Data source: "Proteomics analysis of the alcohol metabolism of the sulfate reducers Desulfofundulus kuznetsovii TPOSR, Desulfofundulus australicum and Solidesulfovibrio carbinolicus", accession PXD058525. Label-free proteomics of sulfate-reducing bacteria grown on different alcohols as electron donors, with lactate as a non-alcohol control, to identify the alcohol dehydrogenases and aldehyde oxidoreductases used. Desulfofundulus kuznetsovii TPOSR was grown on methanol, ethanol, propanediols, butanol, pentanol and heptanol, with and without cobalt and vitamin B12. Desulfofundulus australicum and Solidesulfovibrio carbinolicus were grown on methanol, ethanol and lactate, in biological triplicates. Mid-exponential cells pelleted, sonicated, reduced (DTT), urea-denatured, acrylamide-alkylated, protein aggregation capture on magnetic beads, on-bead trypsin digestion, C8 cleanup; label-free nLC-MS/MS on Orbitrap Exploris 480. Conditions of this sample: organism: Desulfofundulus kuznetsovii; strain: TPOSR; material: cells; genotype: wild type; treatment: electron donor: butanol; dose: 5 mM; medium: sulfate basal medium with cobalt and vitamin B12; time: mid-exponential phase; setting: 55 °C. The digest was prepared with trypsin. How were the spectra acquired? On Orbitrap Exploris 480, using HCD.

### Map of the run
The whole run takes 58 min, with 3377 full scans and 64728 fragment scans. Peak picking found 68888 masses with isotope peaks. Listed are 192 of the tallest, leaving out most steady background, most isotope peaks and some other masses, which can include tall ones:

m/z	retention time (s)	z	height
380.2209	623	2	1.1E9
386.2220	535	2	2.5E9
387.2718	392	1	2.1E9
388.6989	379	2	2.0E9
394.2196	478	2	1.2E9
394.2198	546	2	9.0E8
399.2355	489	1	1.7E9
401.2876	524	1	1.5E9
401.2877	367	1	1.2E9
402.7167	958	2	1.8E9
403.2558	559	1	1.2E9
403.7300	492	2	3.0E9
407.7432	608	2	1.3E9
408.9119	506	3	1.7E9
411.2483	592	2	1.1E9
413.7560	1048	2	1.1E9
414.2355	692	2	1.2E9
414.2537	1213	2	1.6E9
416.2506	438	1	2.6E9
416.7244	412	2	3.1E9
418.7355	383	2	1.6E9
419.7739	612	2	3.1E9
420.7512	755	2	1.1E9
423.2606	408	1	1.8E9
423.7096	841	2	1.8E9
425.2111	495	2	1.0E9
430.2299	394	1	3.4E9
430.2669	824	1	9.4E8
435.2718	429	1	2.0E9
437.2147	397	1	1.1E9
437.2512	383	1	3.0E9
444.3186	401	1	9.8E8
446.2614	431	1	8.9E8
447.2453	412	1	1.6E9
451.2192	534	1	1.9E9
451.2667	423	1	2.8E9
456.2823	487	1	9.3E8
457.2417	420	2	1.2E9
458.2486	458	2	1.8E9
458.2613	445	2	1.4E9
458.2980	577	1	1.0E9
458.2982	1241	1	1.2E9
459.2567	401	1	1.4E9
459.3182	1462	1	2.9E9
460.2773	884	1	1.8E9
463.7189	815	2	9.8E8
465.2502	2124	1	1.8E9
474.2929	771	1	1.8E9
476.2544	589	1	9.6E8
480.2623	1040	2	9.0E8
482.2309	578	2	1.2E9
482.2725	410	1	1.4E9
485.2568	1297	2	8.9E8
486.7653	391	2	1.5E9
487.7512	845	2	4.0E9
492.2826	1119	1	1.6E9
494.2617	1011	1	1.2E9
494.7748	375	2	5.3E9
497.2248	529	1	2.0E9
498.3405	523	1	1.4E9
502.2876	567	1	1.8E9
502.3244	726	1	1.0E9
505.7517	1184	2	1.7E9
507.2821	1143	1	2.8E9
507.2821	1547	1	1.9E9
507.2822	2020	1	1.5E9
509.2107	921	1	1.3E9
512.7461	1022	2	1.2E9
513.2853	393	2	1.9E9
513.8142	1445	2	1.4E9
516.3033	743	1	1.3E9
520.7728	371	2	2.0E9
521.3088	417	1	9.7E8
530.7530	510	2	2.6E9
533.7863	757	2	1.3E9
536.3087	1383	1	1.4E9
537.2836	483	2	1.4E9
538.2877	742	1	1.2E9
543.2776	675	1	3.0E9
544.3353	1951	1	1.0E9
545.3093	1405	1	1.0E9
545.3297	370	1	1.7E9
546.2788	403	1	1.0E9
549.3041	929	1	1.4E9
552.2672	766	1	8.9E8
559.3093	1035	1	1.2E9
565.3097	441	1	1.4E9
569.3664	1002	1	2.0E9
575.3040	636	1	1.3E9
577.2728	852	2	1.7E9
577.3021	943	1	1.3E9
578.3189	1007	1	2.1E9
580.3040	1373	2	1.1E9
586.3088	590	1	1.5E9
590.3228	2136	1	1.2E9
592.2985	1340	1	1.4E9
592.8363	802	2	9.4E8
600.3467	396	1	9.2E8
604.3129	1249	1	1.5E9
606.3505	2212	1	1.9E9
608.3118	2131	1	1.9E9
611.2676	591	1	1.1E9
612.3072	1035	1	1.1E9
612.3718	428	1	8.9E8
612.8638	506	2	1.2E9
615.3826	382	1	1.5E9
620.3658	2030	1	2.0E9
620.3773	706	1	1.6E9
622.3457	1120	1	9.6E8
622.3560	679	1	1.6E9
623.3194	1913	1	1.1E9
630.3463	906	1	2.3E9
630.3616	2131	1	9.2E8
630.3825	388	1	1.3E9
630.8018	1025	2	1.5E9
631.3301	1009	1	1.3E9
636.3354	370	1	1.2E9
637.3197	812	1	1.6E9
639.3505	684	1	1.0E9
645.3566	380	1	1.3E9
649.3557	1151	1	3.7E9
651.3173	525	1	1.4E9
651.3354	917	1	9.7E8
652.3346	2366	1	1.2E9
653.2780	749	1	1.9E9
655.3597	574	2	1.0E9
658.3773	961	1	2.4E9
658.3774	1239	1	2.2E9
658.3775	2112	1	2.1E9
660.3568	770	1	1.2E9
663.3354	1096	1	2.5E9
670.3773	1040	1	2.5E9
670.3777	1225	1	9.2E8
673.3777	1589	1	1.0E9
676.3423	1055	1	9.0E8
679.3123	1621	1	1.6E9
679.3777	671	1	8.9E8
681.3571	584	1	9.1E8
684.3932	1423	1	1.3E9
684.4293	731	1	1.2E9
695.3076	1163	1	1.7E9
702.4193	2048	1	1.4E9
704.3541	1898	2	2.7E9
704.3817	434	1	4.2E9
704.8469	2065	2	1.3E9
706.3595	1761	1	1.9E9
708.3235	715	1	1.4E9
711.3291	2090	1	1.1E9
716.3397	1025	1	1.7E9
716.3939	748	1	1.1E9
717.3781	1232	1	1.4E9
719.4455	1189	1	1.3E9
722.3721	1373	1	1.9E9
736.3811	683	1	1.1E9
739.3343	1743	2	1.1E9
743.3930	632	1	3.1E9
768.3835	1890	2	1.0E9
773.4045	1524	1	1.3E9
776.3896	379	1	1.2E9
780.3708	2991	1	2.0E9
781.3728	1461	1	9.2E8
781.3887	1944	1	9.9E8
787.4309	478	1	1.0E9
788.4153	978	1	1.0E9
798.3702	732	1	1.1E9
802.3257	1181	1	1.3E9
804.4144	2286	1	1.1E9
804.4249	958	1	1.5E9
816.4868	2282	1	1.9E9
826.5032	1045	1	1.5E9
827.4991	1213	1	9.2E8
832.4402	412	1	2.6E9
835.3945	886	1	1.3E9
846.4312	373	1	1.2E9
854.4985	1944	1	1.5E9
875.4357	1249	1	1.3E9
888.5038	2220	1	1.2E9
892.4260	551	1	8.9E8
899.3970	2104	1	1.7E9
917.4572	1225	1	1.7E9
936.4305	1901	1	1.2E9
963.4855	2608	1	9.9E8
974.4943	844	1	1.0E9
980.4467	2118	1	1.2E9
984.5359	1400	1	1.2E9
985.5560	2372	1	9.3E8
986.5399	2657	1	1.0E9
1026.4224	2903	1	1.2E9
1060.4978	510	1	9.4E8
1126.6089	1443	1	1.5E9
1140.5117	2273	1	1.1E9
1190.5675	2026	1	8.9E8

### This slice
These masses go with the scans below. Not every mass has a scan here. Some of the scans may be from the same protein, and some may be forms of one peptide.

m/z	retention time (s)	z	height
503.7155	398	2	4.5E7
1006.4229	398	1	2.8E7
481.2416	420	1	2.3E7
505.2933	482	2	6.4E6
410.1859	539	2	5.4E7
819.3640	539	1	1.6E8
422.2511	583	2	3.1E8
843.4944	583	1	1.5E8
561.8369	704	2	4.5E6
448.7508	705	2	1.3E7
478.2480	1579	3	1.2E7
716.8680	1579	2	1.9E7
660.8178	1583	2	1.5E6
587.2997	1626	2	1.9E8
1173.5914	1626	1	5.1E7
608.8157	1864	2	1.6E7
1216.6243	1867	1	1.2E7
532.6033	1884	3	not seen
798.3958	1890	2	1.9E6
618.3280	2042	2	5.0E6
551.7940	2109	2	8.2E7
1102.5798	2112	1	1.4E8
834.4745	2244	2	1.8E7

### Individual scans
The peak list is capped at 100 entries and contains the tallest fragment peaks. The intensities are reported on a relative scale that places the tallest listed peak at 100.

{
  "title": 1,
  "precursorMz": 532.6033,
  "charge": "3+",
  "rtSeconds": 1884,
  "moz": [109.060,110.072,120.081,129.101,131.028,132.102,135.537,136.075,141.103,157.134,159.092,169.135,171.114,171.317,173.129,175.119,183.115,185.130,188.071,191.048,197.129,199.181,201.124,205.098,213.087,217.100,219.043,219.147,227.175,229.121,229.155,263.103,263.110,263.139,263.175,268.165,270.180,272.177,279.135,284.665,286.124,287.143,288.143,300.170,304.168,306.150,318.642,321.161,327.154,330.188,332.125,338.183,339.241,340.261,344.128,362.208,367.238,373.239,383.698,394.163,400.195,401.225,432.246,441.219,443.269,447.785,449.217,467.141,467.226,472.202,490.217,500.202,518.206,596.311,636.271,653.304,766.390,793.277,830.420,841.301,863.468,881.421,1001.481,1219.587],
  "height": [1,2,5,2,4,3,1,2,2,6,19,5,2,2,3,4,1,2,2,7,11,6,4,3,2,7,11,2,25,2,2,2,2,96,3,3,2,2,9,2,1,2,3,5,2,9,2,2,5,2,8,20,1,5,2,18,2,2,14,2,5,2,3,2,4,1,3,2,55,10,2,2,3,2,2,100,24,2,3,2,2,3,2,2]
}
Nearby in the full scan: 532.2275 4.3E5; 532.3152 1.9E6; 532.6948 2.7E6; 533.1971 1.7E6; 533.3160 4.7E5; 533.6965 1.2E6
Ion assignments: 441.219 [y(3) +MKY], 653.304 [y(5) +PD], 327.154 [y(5)²⁺], 766.390 [y(6) +L], 383.698 [y(6)²⁺], 400.195 [b(3) +ERN], 596.311 [b(5) +PV], 830.420 [b(7) +FS], 636.271 [y(5)-NH3], 318.642 [y(5)-NH3²⁺], 344.128 [int. PDM], 120.081 [imm(F)], 136.075 [imm(Y)]
Candidate: ERNPVFSLPDMKY
Est. probability: 85%

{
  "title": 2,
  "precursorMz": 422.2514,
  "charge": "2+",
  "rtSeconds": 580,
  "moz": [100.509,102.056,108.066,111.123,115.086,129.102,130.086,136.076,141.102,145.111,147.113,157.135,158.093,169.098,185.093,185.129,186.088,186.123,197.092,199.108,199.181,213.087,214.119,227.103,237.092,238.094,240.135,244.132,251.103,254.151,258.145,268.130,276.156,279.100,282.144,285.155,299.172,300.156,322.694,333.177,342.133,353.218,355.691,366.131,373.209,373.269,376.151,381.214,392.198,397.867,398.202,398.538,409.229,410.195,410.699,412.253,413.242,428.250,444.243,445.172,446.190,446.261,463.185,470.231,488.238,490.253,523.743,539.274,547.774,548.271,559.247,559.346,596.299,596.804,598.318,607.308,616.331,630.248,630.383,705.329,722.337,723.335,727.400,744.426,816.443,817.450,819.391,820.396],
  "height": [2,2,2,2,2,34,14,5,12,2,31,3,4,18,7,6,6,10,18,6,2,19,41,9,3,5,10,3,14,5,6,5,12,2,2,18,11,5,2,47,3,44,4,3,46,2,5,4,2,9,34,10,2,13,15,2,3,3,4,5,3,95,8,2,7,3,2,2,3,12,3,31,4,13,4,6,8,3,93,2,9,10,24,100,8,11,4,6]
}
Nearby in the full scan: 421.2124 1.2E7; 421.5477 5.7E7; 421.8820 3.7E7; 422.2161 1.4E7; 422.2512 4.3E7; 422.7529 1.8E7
Ion assignments: 147.113 [y(1) +K], 276.156 [y(2) +E], 333.177 [y(3) +G], 446.261 [y(4) +I], 559.346 [y(5) +I], 630.383 [y(6) +A], 744.426 [y(7) +N], 214.119 [b(2) +VN], 285.155 [b(3) +A], 129.102 [y(1)-H2O], 130.086 [y(1)-NH3], 258.145 [y(2)-H2O], 428.250 [y(4)-H2O], 727.400 [y(7)-NH3], 197.092 [b(2)-NH3], 268.130 [b(3)-NH3], 381.214 [b(4)-NH3], 186.123 [a(2)], 413.242 [precursor-H2O²⁺], 157.135 [int. AI-CO], 158.093 [int. NA-CO], 185.129 [int. AI], 186.088 [int. NA], 282.144 [int. IGE-H2O], 299.172 [int. NAI], 300.156 [int. IGE], 412.253 [int. NAII], 102.056 [imm(E)]
Candidate: VNAIIGEK
Est. probability: 99%

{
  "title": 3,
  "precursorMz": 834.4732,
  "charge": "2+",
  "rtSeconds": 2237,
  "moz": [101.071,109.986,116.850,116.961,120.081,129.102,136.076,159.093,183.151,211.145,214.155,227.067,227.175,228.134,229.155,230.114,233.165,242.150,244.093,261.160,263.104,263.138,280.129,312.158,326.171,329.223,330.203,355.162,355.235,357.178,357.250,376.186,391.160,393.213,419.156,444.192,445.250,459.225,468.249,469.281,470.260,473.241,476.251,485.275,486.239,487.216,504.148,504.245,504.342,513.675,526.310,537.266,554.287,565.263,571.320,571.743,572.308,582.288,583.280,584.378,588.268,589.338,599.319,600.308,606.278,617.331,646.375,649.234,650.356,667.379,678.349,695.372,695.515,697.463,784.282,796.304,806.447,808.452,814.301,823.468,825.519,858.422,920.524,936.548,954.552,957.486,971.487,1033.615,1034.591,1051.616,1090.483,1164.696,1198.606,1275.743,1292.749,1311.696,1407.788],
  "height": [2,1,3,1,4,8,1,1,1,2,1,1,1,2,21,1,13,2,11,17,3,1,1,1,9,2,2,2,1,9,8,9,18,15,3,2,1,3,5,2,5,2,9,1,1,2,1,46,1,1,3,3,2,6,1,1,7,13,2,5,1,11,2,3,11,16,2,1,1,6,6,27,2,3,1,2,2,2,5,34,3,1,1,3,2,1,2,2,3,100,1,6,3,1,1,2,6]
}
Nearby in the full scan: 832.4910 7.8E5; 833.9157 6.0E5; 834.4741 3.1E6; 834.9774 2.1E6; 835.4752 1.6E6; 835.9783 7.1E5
Ion assignments: 229.155 [y(2) +PI], 357.250 [y(3) +K], 584.378 [y(5) +NI], 697.463 [y(6) +L], 825.519 [y(8) +GA], 954.552 [y(9) +E], 1051.616 [y(10) +P], 526.310 [y(10)²⁺], 1164.696 [y(11) +I], 1292.749 [y(12) +Q], 1407.788 [y(13) +D], 261.160 [b(2) +IF], 376.186 [b(3) +D], 504.245 [b(4) +Q], 617.331 [b(5) +I], 971.487 [b(9)], 1198.606 [b(11) +LN], 1311.696 [b(12) +I], 211.145 [y(2)-H2O], 936.548 [y(9)-H2O], 1033.615 [y(10)-H2O], 1034.591 [y(10)-NH3], 1275.743 [y(12)-NH3], 486.239 [b(4)-H2O], 487.216 [b(4)-NH3], 599.319 [b(5)-H2O], 600.308 [b(5)-NH3], 233.165 [a(2)], 476.251 [a(4)], 589.338 [a(5)], 214.155 [int. QI-CO], 228.134 [int. LN], 242.150 [int. QI], 244.093 [int. DQ], 263.104 [int. FD], 355.162 [int. PEGA], 357.178 [int. DQI], 391.160 [int. FDQ], 468.249 [int. QIPE], 582.288 [int. PEGALN], 101.071 [imm(Q)], 120.081 [imm(F)]
Candidate: IFDQIPEGALNIKPI
Est. probability: 99%

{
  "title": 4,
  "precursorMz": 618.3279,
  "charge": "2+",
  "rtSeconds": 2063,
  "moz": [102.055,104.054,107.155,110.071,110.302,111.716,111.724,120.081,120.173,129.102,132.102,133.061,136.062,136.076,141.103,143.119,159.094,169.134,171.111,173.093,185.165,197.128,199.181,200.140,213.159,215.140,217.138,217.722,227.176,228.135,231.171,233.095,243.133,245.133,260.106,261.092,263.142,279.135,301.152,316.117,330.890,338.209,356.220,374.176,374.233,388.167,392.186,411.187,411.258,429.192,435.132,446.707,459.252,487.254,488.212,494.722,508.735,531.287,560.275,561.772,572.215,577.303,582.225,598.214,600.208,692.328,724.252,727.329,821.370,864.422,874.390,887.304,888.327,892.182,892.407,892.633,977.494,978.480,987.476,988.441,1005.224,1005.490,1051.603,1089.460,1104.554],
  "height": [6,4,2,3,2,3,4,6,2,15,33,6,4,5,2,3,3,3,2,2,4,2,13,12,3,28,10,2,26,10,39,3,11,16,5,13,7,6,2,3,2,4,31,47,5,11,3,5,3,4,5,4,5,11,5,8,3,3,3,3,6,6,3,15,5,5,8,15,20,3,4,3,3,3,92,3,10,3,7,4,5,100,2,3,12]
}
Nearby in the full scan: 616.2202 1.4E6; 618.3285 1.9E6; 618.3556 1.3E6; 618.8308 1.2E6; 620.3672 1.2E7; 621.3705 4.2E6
Ion assignments: 132.102 [y(1) +L], 231.171 [y(2) +V], 301.152 [b(3) +KGD], 577.303 [b(5) +YI], 692.328 [b(6) +D], 821.370 [b(7) +E], 411.187 [b(7)²⁺], 892.407 [b(8) +A], 446.707 [b(8)²⁺], 1005.490 [b(9) +I], 1104.554 [b(10) +V], 213.159 [y(2)-H2O], 560.275 [b(5)-NH3], 874.390 [b(8)-H2O], 987.476 [b(9)-H2O], 977.494 [a(9)], 316.117 [int. DEA], 392.186 [int. DYI], 102.055 [imm(E)], 136.076 [imm(Y)]
Candidate: KGDYIDEAIVL
Est. probability: 99%

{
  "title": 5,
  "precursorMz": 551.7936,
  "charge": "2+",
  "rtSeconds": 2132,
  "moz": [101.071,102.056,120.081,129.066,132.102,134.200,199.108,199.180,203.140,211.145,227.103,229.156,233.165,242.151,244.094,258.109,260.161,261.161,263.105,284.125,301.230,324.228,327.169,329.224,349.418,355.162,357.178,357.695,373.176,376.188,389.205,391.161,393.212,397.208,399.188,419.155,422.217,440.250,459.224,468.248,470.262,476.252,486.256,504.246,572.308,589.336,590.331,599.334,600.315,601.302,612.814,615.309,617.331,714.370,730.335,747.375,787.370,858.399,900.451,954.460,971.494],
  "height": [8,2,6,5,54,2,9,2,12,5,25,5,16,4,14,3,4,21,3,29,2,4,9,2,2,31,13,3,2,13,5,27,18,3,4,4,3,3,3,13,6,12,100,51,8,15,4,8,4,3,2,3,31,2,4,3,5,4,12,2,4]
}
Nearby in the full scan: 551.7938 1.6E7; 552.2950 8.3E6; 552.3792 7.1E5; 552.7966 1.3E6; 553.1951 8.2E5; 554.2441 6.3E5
Against scan 3, this peptide measures about 565.36 Da lighter. Recurring here: scan 3's b(2), b(3), b(4), b(5) and b(9). Moved by the same mass: scan 3's y(6) to 132.102 (y(1) here), y(8) to 260.161 (y(3) here), y(10) to 486.256 (y(5) here), y(11) to 599.334 (y(6) here).
Ion assignments: 132.102 [y(1) +L], 203.140 [y(2) +A], 260.161 [y(3) +G], 389.205 [y(4) +E], 486.256 [y(5) +P], 599.334 [y(6) +I], 261.161 [b(2) +IF], 376.188 [b(3) +D], 504.246 [b(4) +Q], 617.331 [b(5) +I], 900.451 [b(8) +PEG], 971.494 [b(9) +A], 242.151 [y(3)-H2O], 468.248 [y(5)-H2O], 954.460 [b(9)-NH3], 233.165 [a(2)], 476.252 [a(4)], 589.336 [a(5)], 129.066 [int. GA], 199.108 [int. PE-CO], 211.145 [int. IP], 227.103 [int. PE], 244.094 [int. DQ], 258.109 [int. EGA], 263.105 [int. FD], 284.125 [int. PEG], 355.162 [int. PEGA], 357.178 [int. DQI], 391.161 [int. FDQ], 397.208 [int. IPEG], 101.071 [imm(Q)], 102.056 [imm(E)], 120.081 [imm(F)]
Candidate: IFDQIPEGAL
Est. probability: 99%

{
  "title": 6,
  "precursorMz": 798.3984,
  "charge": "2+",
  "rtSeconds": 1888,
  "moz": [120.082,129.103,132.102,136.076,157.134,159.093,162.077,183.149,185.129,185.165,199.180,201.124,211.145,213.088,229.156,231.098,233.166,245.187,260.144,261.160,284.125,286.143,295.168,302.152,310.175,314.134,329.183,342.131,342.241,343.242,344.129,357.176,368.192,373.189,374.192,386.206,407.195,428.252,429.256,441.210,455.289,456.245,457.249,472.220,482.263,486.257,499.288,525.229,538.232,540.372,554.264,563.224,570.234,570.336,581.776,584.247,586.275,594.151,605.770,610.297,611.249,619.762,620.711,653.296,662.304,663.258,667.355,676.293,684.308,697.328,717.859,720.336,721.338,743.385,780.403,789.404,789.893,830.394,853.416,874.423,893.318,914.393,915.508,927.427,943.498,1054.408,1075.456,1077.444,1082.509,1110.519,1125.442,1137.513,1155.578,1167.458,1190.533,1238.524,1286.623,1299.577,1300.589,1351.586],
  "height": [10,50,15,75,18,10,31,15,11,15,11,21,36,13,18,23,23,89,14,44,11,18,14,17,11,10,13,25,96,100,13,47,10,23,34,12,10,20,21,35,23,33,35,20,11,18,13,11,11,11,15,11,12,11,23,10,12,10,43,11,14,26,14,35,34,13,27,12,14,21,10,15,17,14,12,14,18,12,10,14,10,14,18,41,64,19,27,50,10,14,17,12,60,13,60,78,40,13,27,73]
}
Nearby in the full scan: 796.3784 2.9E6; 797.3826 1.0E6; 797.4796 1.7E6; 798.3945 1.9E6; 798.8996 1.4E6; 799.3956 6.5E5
Ion assignments: 310.175 [y(2) +KY], 441.210 [y(3) +M], 653.296 [y(5) +PD], 853.416 [y(7) +SL], 743.385 [b(6)], 943.498 [b(8) +SL], 1155.578 [b(10) +PD], 1286.623 [b(11) +M], 538.232 [y(4)-H2O], 1082.509 [y(9)-NH3], 407.195 [b(7)-NH3²⁺], 915.508 [a(8)], 789.404 [precursor-H2O²⁺], 789.893 [precursor-NH3²⁺], 120.082 [imm(F)], 136.076 [imm(Y)]
Candidate: ERNPVFSLPDMKY
Est. probability: 90%

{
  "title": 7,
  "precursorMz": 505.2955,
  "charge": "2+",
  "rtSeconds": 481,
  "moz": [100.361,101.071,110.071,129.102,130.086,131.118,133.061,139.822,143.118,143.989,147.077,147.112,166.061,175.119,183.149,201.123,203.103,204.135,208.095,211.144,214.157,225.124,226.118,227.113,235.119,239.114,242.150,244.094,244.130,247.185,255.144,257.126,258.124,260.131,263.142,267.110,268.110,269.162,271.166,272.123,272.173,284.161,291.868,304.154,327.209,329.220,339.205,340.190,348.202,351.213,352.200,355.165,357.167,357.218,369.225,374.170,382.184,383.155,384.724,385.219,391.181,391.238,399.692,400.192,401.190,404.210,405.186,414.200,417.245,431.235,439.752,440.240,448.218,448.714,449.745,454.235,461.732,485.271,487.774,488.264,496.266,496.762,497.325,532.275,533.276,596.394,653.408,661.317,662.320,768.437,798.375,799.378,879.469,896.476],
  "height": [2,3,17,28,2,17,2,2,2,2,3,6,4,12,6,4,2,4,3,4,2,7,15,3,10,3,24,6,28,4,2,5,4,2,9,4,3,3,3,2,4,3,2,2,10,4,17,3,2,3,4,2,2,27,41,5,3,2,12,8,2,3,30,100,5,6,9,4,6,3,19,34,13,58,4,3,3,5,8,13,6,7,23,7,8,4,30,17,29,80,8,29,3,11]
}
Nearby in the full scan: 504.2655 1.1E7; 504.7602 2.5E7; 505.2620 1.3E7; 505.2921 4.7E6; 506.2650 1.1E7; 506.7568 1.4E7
Ion assignments: 175.119 [y(1) +R], 272.173 [y(2) +P], 369.225 [y(3) +P], 497.325 [y(4) +K], 596.394 [y(5) +V], 653.408 [y(6) +G], 327.209 [y(6)²⁺], 768.437 [y(7) +D], 384.724 [y(7)²⁺], 242.150 [b(2) +IQ], 414.200 [b(4) +DG], 255.144 [y(2)-NH3], 351.213 [y(3)-H2O], 352.200 [y(3)-NH3], 879.469 [y(8)-NH3], 439.752 [y(8)-H2O²⁺], 440.240 [y(8)-NH3²⁺], 225.124 [b(2)-NH3], 214.157 [a(2)], 272.123 [int. DGV], 101.071 [imm(Q)]
Candidate: IQDGVKPPR
Est. probability: 99%

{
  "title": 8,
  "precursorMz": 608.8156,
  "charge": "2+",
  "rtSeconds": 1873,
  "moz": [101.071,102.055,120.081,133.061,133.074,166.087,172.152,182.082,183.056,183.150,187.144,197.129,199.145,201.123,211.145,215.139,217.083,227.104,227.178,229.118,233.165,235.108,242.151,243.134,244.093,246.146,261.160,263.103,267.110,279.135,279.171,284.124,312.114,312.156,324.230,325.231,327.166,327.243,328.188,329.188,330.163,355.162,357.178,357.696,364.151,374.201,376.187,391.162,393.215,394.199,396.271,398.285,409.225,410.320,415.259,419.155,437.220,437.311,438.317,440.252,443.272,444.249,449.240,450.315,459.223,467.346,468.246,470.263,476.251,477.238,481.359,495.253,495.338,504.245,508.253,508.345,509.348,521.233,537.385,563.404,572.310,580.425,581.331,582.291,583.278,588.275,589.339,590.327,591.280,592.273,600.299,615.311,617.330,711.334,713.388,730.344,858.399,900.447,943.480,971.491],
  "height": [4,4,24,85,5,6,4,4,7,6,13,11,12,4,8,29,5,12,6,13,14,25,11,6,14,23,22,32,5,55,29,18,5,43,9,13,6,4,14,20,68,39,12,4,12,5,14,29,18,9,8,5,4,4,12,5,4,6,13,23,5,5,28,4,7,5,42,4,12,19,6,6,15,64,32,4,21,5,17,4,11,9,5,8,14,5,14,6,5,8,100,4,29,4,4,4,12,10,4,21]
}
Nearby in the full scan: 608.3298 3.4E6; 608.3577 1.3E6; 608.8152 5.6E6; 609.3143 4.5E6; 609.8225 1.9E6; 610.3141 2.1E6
Against scan 5, this peptide measures about 114.04 Da heavier. The peaks in common include that scan's b(2), b(3), b(4), b(5), b(8) and b(9). Shifted by that mass: scan 5's y(1) to 246.146 (y(2) here), y(3) to 374.201 (y(4) here), y(5) to 600.299 (y(6) here), y(6) to 713.388 (y(7) here).
Ion assignments: 133.061 [y(1) +N], 246.146 [y(2) +L], 374.201 [y(4) +GA], 600.299 [y(6) +PE], 713.388 [y(7) +I], 261.160 [b(2) +IF], 376.187 [b(3) +D], 504.245 [b(4) +Q], 617.330 [b(5) +I], 900.447 [b(8) +PEG], 971.491 [b(9) +A], 229.118 [y(2)-NH3], 357.178 [y(4)-NH3], 582.291 [y(6)-H2O], 583.278 [y(6)-NH3], 233.165 [a(2)], 476.251 [a(4)], 589.339 [a(5)], 242.151 [int. GAL], 284.124 [int. PEG], 355.162 [int. PEGA], 391.162 [int. FDQ], 468.246 [int. QIPE], 101.071 [imm(Q)], 102.055 [imm(E)], 120.081 [imm(F)]
Candidate: IFDQIPEGALN
Est. probability: 99%

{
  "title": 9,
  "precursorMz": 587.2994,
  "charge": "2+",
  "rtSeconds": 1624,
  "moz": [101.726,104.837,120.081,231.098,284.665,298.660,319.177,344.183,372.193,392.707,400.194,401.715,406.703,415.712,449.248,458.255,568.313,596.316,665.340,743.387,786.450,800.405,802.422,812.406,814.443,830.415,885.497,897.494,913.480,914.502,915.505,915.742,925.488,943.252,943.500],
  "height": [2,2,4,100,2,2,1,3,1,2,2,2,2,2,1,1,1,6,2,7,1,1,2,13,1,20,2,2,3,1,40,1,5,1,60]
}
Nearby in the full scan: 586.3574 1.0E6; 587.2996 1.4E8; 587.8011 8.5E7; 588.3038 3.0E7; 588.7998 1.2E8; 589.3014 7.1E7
Compared with scan 6, this peptide measures about 422.20 Da lighter. Recurring here: scan 6's b(6) and b(8). Moved by the same mass: scan 6's y(5) to 231.098 (y(2) here).
Ion assignments: 231.098 [y(2) +PD], 344.183 [y(3) +L], 400.194 [b(3) +ERN], 596.316 [b(5) +PV], 298.660 [b(5)²⁺], 743.387 [b(6) +F], 372.193 [b(6)²⁺], 830.415 [b(7) +S], 415.712 [b(7)²⁺], 943.500 [b(8) +L], 812.406 [b(7)-H2O], 406.703 [b(7)-H2O²⁺], 925.488 [b(8)-H2O], 802.422 [a(7)], 915.505 [a(8)], 120.081 [imm(F)]
Candidate: ERNPVFSLPD
Est. probability: 99%

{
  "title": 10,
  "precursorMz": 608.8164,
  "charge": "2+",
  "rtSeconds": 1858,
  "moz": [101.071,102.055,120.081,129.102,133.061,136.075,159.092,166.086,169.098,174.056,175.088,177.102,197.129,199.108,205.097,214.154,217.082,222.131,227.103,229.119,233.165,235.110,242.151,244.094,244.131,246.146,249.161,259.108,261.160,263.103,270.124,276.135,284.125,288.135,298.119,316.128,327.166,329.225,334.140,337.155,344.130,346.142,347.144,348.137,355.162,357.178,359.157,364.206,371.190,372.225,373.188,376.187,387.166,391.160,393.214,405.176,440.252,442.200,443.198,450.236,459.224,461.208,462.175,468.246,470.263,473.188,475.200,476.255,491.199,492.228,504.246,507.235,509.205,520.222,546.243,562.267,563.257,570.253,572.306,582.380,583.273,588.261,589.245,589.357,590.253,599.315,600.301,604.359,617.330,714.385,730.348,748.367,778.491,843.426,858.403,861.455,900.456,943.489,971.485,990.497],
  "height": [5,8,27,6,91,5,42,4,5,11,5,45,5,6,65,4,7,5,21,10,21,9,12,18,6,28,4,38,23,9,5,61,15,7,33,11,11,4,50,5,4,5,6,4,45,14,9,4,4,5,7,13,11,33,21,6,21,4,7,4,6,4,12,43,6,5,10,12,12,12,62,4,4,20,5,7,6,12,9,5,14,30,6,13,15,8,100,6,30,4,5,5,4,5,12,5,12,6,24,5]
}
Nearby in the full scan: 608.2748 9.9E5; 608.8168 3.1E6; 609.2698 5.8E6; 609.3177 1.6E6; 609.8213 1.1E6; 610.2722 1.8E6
The same precursor as scan 8 and at about the same time. Shared peaks include scan 8's b(3), b(4), b(5), b(8), b(9), y(1), y(2) and y(6).
Ion assignments: 133.061 [y(1) +N], 246.146 [y(2) +L], 600.301 [y(6)], 261.160 [b(2) +IF], 376.187 [b(3) +D], 504.246 [b(4) +Q], 617.330 [b(5) +I], 714.385 [b(6) +P], 843.426 [b(7) +E], 900.456 [b(8) +G], 971.485 [b(9) +A], 229.119 [y(2)-NH3], 357.178 [y(4)-NH3], 583.273 [y(6)-NH3], 599.315 [b(5)-H2O], 233.165 [a(2)], 476.255 [a(4)], 943.489 [a(9)], 242.151 [int. GAL], 284.125 [int. PEG], 355.162 [int. PEGA], 371.190 [int. EGAL], 391.160 [int. FDQ], 468.246 [int. QIPE], 101.071 [imm(Q)], 102.055 [imm(E)], 120.081 [imm(F)]
Candidate: IFDQIPEGALN
Est. probability: 99%

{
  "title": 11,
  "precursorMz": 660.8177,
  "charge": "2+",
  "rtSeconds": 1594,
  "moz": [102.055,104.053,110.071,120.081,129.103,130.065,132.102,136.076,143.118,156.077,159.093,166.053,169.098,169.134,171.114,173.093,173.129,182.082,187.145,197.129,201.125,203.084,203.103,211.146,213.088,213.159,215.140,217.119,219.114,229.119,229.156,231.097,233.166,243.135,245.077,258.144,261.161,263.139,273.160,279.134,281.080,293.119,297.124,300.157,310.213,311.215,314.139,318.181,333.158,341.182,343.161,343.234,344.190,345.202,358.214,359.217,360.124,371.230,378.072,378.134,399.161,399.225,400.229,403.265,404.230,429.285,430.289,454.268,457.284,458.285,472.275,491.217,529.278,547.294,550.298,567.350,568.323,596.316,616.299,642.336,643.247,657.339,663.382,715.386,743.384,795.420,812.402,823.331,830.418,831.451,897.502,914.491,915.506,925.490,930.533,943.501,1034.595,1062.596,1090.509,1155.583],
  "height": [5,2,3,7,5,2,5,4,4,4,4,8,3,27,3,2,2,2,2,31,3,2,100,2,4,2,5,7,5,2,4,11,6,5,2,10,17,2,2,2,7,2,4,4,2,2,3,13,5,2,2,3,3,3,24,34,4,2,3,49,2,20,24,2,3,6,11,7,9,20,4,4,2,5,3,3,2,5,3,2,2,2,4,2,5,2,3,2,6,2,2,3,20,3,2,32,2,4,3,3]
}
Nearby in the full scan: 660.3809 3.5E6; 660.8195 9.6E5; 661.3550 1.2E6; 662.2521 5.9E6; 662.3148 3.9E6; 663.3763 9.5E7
Compared with scan 9, the neutral mass is about 147.04 Da heavier. Recurring here: scan 9's b(5), b(6), b(7) and b(8). Moved by the same mass: scan 9's y(2) to 378.134 (y(3) here), y(3) to 491.217 (y(4) here).
Ion assignments: 166.053 [y(1) +M(ox)], 281.080 [y(2) +D], 378.134 [y(3) +P], 491.217 [y(4) +L], 596.316 [b(5)], 743.384 [b(6) +F], 830.418 [b(7) +S], 943.501 [b(8) +L], 1155.583 [b(10) +PD], 360.124 [y(3)-H2O], 812.402 [b(7)-H2O], 925.490 [b(8)-H2O], 102.055 [a(1)], 568.323 [a(5)], 715.386 [a(6)], 915.506 [a(8)], 104.053 [imm(M)], 120.081 [imm(F)]
Candidate: ERNPVFSLPDM(ox)
Est. probability: 99%

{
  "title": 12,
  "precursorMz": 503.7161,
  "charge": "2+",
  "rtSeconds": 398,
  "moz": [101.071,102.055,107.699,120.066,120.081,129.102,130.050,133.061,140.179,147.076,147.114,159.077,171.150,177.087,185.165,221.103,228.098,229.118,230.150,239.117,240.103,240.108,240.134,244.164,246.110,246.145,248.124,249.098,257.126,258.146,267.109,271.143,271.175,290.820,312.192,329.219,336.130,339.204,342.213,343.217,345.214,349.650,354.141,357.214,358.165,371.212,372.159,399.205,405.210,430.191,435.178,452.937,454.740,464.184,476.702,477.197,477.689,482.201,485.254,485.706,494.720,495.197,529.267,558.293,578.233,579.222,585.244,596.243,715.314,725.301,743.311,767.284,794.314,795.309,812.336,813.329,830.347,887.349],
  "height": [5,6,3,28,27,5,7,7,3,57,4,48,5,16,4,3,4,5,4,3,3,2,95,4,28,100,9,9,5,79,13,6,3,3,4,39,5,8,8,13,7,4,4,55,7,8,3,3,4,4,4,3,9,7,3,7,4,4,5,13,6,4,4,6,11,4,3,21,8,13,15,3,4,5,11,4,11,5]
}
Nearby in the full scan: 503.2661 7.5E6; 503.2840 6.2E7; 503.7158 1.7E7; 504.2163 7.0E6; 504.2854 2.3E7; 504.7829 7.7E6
Ion assignments: 120.066 [y(1) +T], 177.087 [y(2) +G], 267.109 [b(2) +EH], 354.141 [b(3) +S], 482.201 [b(4) +Q], 596.243 [b(5) +N], 743.311 [b(6) +F], 372.159 [b(6)²⁺], 830.347 [b(7) +S], 159.077 [y(2)-H2O], 246.110 [y(3)-H2O], 430.191 [y(8)-H2O²⁺], 249.098 [b(2)-H2O], 336.130 [b(3)-H2O], 464.184 [b(4)-H2O], 578.233 [b(5)-H2O], 725.301 [b(6)-H2O], 812.336 [b(7)-H2O], 435.178 [b(8)-H2O²⁺], 102.055 [a(1)], 239.117 [a(2)], 715.314 [a(6)], 495.197 [precursor-NH3²⁺], 101.071 [imm(Q)], 120.081 [imm(F)]
Candidate: EHSQNFSGT
Est. probability: 99%

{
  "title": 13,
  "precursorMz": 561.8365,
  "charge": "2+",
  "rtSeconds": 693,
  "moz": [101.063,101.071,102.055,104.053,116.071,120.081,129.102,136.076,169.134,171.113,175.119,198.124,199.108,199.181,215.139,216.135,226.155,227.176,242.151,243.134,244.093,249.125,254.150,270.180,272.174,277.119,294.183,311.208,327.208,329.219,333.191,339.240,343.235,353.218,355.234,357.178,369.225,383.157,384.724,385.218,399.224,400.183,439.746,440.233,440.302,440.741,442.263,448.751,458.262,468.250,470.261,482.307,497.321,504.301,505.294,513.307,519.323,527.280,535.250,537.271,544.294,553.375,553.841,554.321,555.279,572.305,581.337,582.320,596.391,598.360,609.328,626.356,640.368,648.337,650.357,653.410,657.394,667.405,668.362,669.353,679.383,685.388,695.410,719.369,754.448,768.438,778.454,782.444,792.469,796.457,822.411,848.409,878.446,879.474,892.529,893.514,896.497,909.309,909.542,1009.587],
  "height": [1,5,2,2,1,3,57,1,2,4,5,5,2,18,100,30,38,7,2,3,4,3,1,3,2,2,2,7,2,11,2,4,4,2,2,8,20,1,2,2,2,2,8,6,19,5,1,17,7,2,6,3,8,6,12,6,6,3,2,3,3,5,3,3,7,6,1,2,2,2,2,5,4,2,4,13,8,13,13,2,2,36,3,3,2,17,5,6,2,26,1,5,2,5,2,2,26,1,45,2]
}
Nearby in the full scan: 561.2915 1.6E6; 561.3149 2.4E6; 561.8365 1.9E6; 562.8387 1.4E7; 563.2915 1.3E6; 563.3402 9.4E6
Against scan 7, this peptide measures about 113.08 Da heavier. Recurring here: scan 7's y(2), y(3), y(4), y(5), y(6), y(6)²⁺, y(7) and y(7)²⁺. Shifted by that mass: that scan's b(2) to 355.234 (b(3) here), b(4) to 527.280 (b(5) here).
Ion assignments: 175.119 [y(1) +R], 272.174 [y(2) +P], 369.225 [y(3) +P], 497.321 [y(4) +K], 596.391 [y(5) +V], 653.410 [y(6) +G], 327.208 [y(6)²⁺], 768.438 [y(7) +D], 384.724 [y(7)²⁺], 896.497 [y(8) +Q], 448.751 [y(8)²⁺], 1009.587 [y(9) +I], 505.294 [y(9)²⁺], 227.176 [b(2) +II], 355.234 [b(3) +Q], 470.261 [b(4) +D], 527.280 [b(5) +G], 626.356 [b(6) +V], 754.448 [b(7) +K], 879.474 [y(8)-NH3], 439.746 [y(8)-H2O²⁺], 440.233 [y(8)-NH3²⁺], 609.328 [b(6)-NH3], 199.181 [a(2)], 598.360 [a(6)], 357.178 [int. IQD], 400.183 [int. QDGV], 101.071 [imm(Q)]
Candidate: IIQDGVKPPR
Est. probability: 99%

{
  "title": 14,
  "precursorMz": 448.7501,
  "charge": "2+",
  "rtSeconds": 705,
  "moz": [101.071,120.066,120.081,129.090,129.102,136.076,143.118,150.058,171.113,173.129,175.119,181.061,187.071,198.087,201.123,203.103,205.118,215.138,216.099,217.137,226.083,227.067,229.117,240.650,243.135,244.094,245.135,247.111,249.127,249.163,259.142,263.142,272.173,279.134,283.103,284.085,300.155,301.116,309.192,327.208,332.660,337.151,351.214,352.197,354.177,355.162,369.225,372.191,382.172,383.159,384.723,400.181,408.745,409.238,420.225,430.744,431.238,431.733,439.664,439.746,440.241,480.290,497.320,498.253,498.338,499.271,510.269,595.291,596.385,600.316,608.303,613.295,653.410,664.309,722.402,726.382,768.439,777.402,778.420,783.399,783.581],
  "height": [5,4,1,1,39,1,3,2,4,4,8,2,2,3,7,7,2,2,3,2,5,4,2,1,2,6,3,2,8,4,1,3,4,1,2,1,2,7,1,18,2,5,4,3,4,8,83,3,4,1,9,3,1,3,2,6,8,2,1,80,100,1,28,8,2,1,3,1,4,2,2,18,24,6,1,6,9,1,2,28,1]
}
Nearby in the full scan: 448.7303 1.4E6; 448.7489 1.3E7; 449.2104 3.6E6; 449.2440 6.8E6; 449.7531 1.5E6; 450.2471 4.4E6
Compared with scan 7, this peptide measures about 113.09 Da lighter. Shared peaks include that scan's y(2), y(3), y(4), y(5), y(6), y(6)²⁺, y(7) and y(7)²⁺. Moved by the same mass: scan 7's b(4) to 301.116 (b(3) here).
Ion assignments: 175.119 [y(1) +R], 272.173 [y(2) +P], 369.225 [y(3) +P], 497.320 [y(4) +K], 249.163 [y(4)²⁺], 596.385 [y(5) +V], 653.410 [y(6) +G], 327.208 [y(6)²⁺], 768.439 [y(7) +D], 384.723 [y(7)²⁺], 244.094 [b(2) +QD], 301.116 [b(3) +G], 400.181 [b(4) +V], 351.214 [y(3)-H2O], 352.197 [y(3)-NH3], 480.290 [y(4)-NH3], 240.650 [y(4)-NH3²⁺], 226.083 [b(2)-H2O], 227.067 [b(2)-NH3], 283.103 [b(3)-H2O], 284.085 [b(3)-NH3], 382.172 [b(4)-H2O], 383.159 [b(4)-NH3], 510.269 [b(5)-H2O], 608.303 [b(6)-NH3], 101.071 [a(1)], 216.099 [a(2)], 372.191 [a(4)], 439.746 [precursor-H2O²⁺], 440.241 [precursor-NH3²⁺]
Candidate: QDGVKPPR
Est. probability: 99%

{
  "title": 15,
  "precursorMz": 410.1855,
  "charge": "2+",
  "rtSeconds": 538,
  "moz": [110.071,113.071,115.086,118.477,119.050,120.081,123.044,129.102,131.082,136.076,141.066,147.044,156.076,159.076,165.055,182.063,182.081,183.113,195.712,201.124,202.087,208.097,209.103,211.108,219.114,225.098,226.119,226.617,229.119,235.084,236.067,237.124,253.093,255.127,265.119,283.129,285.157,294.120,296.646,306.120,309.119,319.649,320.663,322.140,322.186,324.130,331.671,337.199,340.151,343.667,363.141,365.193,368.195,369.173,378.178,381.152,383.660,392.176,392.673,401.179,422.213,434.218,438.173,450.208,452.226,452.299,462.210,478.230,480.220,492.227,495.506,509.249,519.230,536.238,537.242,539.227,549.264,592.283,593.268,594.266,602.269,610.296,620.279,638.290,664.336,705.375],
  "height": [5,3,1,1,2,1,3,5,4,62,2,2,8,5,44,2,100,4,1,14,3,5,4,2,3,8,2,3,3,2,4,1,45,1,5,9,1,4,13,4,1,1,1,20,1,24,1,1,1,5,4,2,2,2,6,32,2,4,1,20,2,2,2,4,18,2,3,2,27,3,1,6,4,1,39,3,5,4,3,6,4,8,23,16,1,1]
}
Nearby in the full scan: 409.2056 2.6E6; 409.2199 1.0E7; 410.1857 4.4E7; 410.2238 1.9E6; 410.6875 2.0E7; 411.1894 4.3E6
Ion assignments: 182.081 [y(1) +Y], 283.129 [y(2) +T], 340.151 [y(3) +G], 253.093 [b(2) +DH], 324.130 [b(3) +A], 381.152 [b(4) +G], 480.220 [b(5) +V], 537.242 [b(6) +G], 638.290 [b(7) +T], 319.649 [b(7)²⁺], 265.119 [y(2)-H2O], 322.140 [y(3)-H2O], 478.230 [y(5)-H2O], 549.264 [y(6)-H2O], 343.667 [y(7)-H2O²⁺], 235.084 [b(2)-H2O], 306.120 [b(3)-H2O], 363.141 [b(4)-H2O], 462.210 [b(5)-H2O], 519.230 [b(6)-H2O], 620.279 [b(7)-H2O], 225.098 [a(2)], 452.226 [a(5)], 509.249 [a(6)], 610.296 [a(7)], 401.179 [precursor-H2O²⁺], 131.082 [int. GT-CO], 141.066 [int. GT-H2O], 159.076 [int. GT], 209.103 [int. HA], 285.157 [int. AGVG], 365.193 [int. HAGV], 110.071 [imm(H)], 136.076 [imm(Y)]
Candidate: DHAGVGTY
Est. probability: 99%

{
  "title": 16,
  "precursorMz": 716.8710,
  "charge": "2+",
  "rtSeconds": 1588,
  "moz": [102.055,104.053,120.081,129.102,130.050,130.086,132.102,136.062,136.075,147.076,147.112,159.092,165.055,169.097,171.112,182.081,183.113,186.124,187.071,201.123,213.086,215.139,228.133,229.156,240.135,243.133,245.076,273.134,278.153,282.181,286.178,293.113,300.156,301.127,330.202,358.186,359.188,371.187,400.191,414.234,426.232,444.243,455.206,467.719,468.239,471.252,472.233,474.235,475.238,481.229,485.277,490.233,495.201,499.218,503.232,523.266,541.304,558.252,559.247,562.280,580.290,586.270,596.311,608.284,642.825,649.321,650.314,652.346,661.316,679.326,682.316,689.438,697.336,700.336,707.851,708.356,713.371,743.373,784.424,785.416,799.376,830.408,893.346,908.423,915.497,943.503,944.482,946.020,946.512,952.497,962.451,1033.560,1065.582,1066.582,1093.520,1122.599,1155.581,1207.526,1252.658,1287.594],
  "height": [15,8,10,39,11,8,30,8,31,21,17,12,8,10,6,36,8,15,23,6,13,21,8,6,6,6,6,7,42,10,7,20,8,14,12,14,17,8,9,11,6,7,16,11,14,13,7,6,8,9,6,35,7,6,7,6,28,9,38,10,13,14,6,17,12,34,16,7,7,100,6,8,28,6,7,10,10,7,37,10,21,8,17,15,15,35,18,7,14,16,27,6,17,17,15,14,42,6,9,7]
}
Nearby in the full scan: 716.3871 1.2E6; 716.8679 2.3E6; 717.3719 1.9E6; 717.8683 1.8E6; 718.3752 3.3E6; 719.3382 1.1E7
Relative to scan 6, the neutral mass is about 163.05 Da lighter. Recurring here: that scan's b(6), b(8) and b(10). Shifted by that mass: that scan's y(3) to 278.153 (y(2) here), y(5) to 490.233 (y(4) here).
Ion assignments: 147.112 [y(1) +K], 278.153 [y(2) +M], 490.233 [y(4) +PD], 652.346 [y(11)²⁺], 400.191 [b(3) +ERN], 596.311 [b(5) +PV], 743.373 [b(6) +F], 830.408 [b(7) +S], 943.503 [b(8) +L], 1155.581 [b(10) +PD], 129.102 [y(1)-H2O], 130.086 [y(1)-NH3], 102.055 [a(1)], 707.851 [precursor-H2O²⁺], 708.356 [precursor-NH3²⁺], 104.053 [imm(M)], 120.081 [imm(F)]
Candidate: ERNPVFSLPDMK
Est. probability: 99%

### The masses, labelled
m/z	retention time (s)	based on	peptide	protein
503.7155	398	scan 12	EHSQNFSGT	sulfate adenylyltransferase (A0A1M6L4S9)
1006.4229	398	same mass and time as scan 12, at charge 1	EHSQNFSGT	sulfate adenylyltransferase (A0A1M6L4S9)
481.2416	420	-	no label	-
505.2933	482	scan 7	IQDGVKPPR	sulfate adenylyltransferase (A0A1M6L4S9)
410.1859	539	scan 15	DHAGVGTY	sulfate adenylyltransferase (A0A1M6L4S9)
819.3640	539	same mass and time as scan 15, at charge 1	DHAGVGTY	sulfate adenylyltransferase (A0A1M6L4S9)
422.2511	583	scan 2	VNAIIGEK	sulfate adenylyltransferase (A0A1M6L4S9)
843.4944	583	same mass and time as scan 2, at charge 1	VNAIIGEK	sulfate adenylyltransferase (A0A1M6L4S9)
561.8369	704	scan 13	IIQDGVKPPR	sulfate adenylyltransferase (A0A1M6L4S9)
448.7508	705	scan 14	QDGVKPPR	sulfate adenylyltransferase (A0A1M6L4S9)
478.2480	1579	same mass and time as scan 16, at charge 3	ERNPVFSLPDMK	sulfate adenylyltransferase (A0A1M6L4S9)
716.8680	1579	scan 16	ERNPVFSLPDMK	sulfate adenylyltransferase (A0A1M6L4S9)
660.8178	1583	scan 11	ERNPVFSLPDM(ox)	sulfate adenylyltransferase (A0A1M6L4S9)
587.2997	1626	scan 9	ERNPVFSLPD	sulfate adenylyltransferase (A0A1M6L4S9)
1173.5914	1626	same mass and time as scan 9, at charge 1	ERNPVFSLPD	sulfate adenylyltransferase (A0A1M6L4S9)
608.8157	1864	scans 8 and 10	IFDQIPEGALN	sulfate adenylyltransferase (A0A1M6L4S9)
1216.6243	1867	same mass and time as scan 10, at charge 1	IFDQIPEGALN	sulfate adenylyltransferase (A0A1M6L4S9)
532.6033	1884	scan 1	ERNPVFSLPDMKY	sulfate adenylyltransferase (A0A1M6L4S9)
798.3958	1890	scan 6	ERNPVFSLPDMKY	sulfate adenylyltransferase (A0A1M6L4S9)
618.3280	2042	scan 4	KGDYIDEAIVL	sulfate adenylyltransferase (A0A1M6L4S9)
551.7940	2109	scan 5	IFDQIPEGAL	sulfate adenylyltransferase (A0A1M6L4S9)
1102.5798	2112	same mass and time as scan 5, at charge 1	IFDQIPEGAL	sulfate adenylyltransferase (A0A1M6L4S9)
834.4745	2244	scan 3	IFDQIPEGALNIKPI	sulfate adenylyltransferase (A0A1M6L4S9)

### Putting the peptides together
- Scans 1, 2, 3, 4, 5, 6, 7, 8, 9, 10, 11, 12, 13, 14, 15 and 16: 14 peptides of sulfate adenylyltransferase (SAMN02745219_03055, A0A1M6L4S9, Desulfofundulus thermosubterraneus). These scans cover residues 228-235, 237-247, 300-307, 316-330, 354-362, 367-376 and 408-420 of its 420 residues.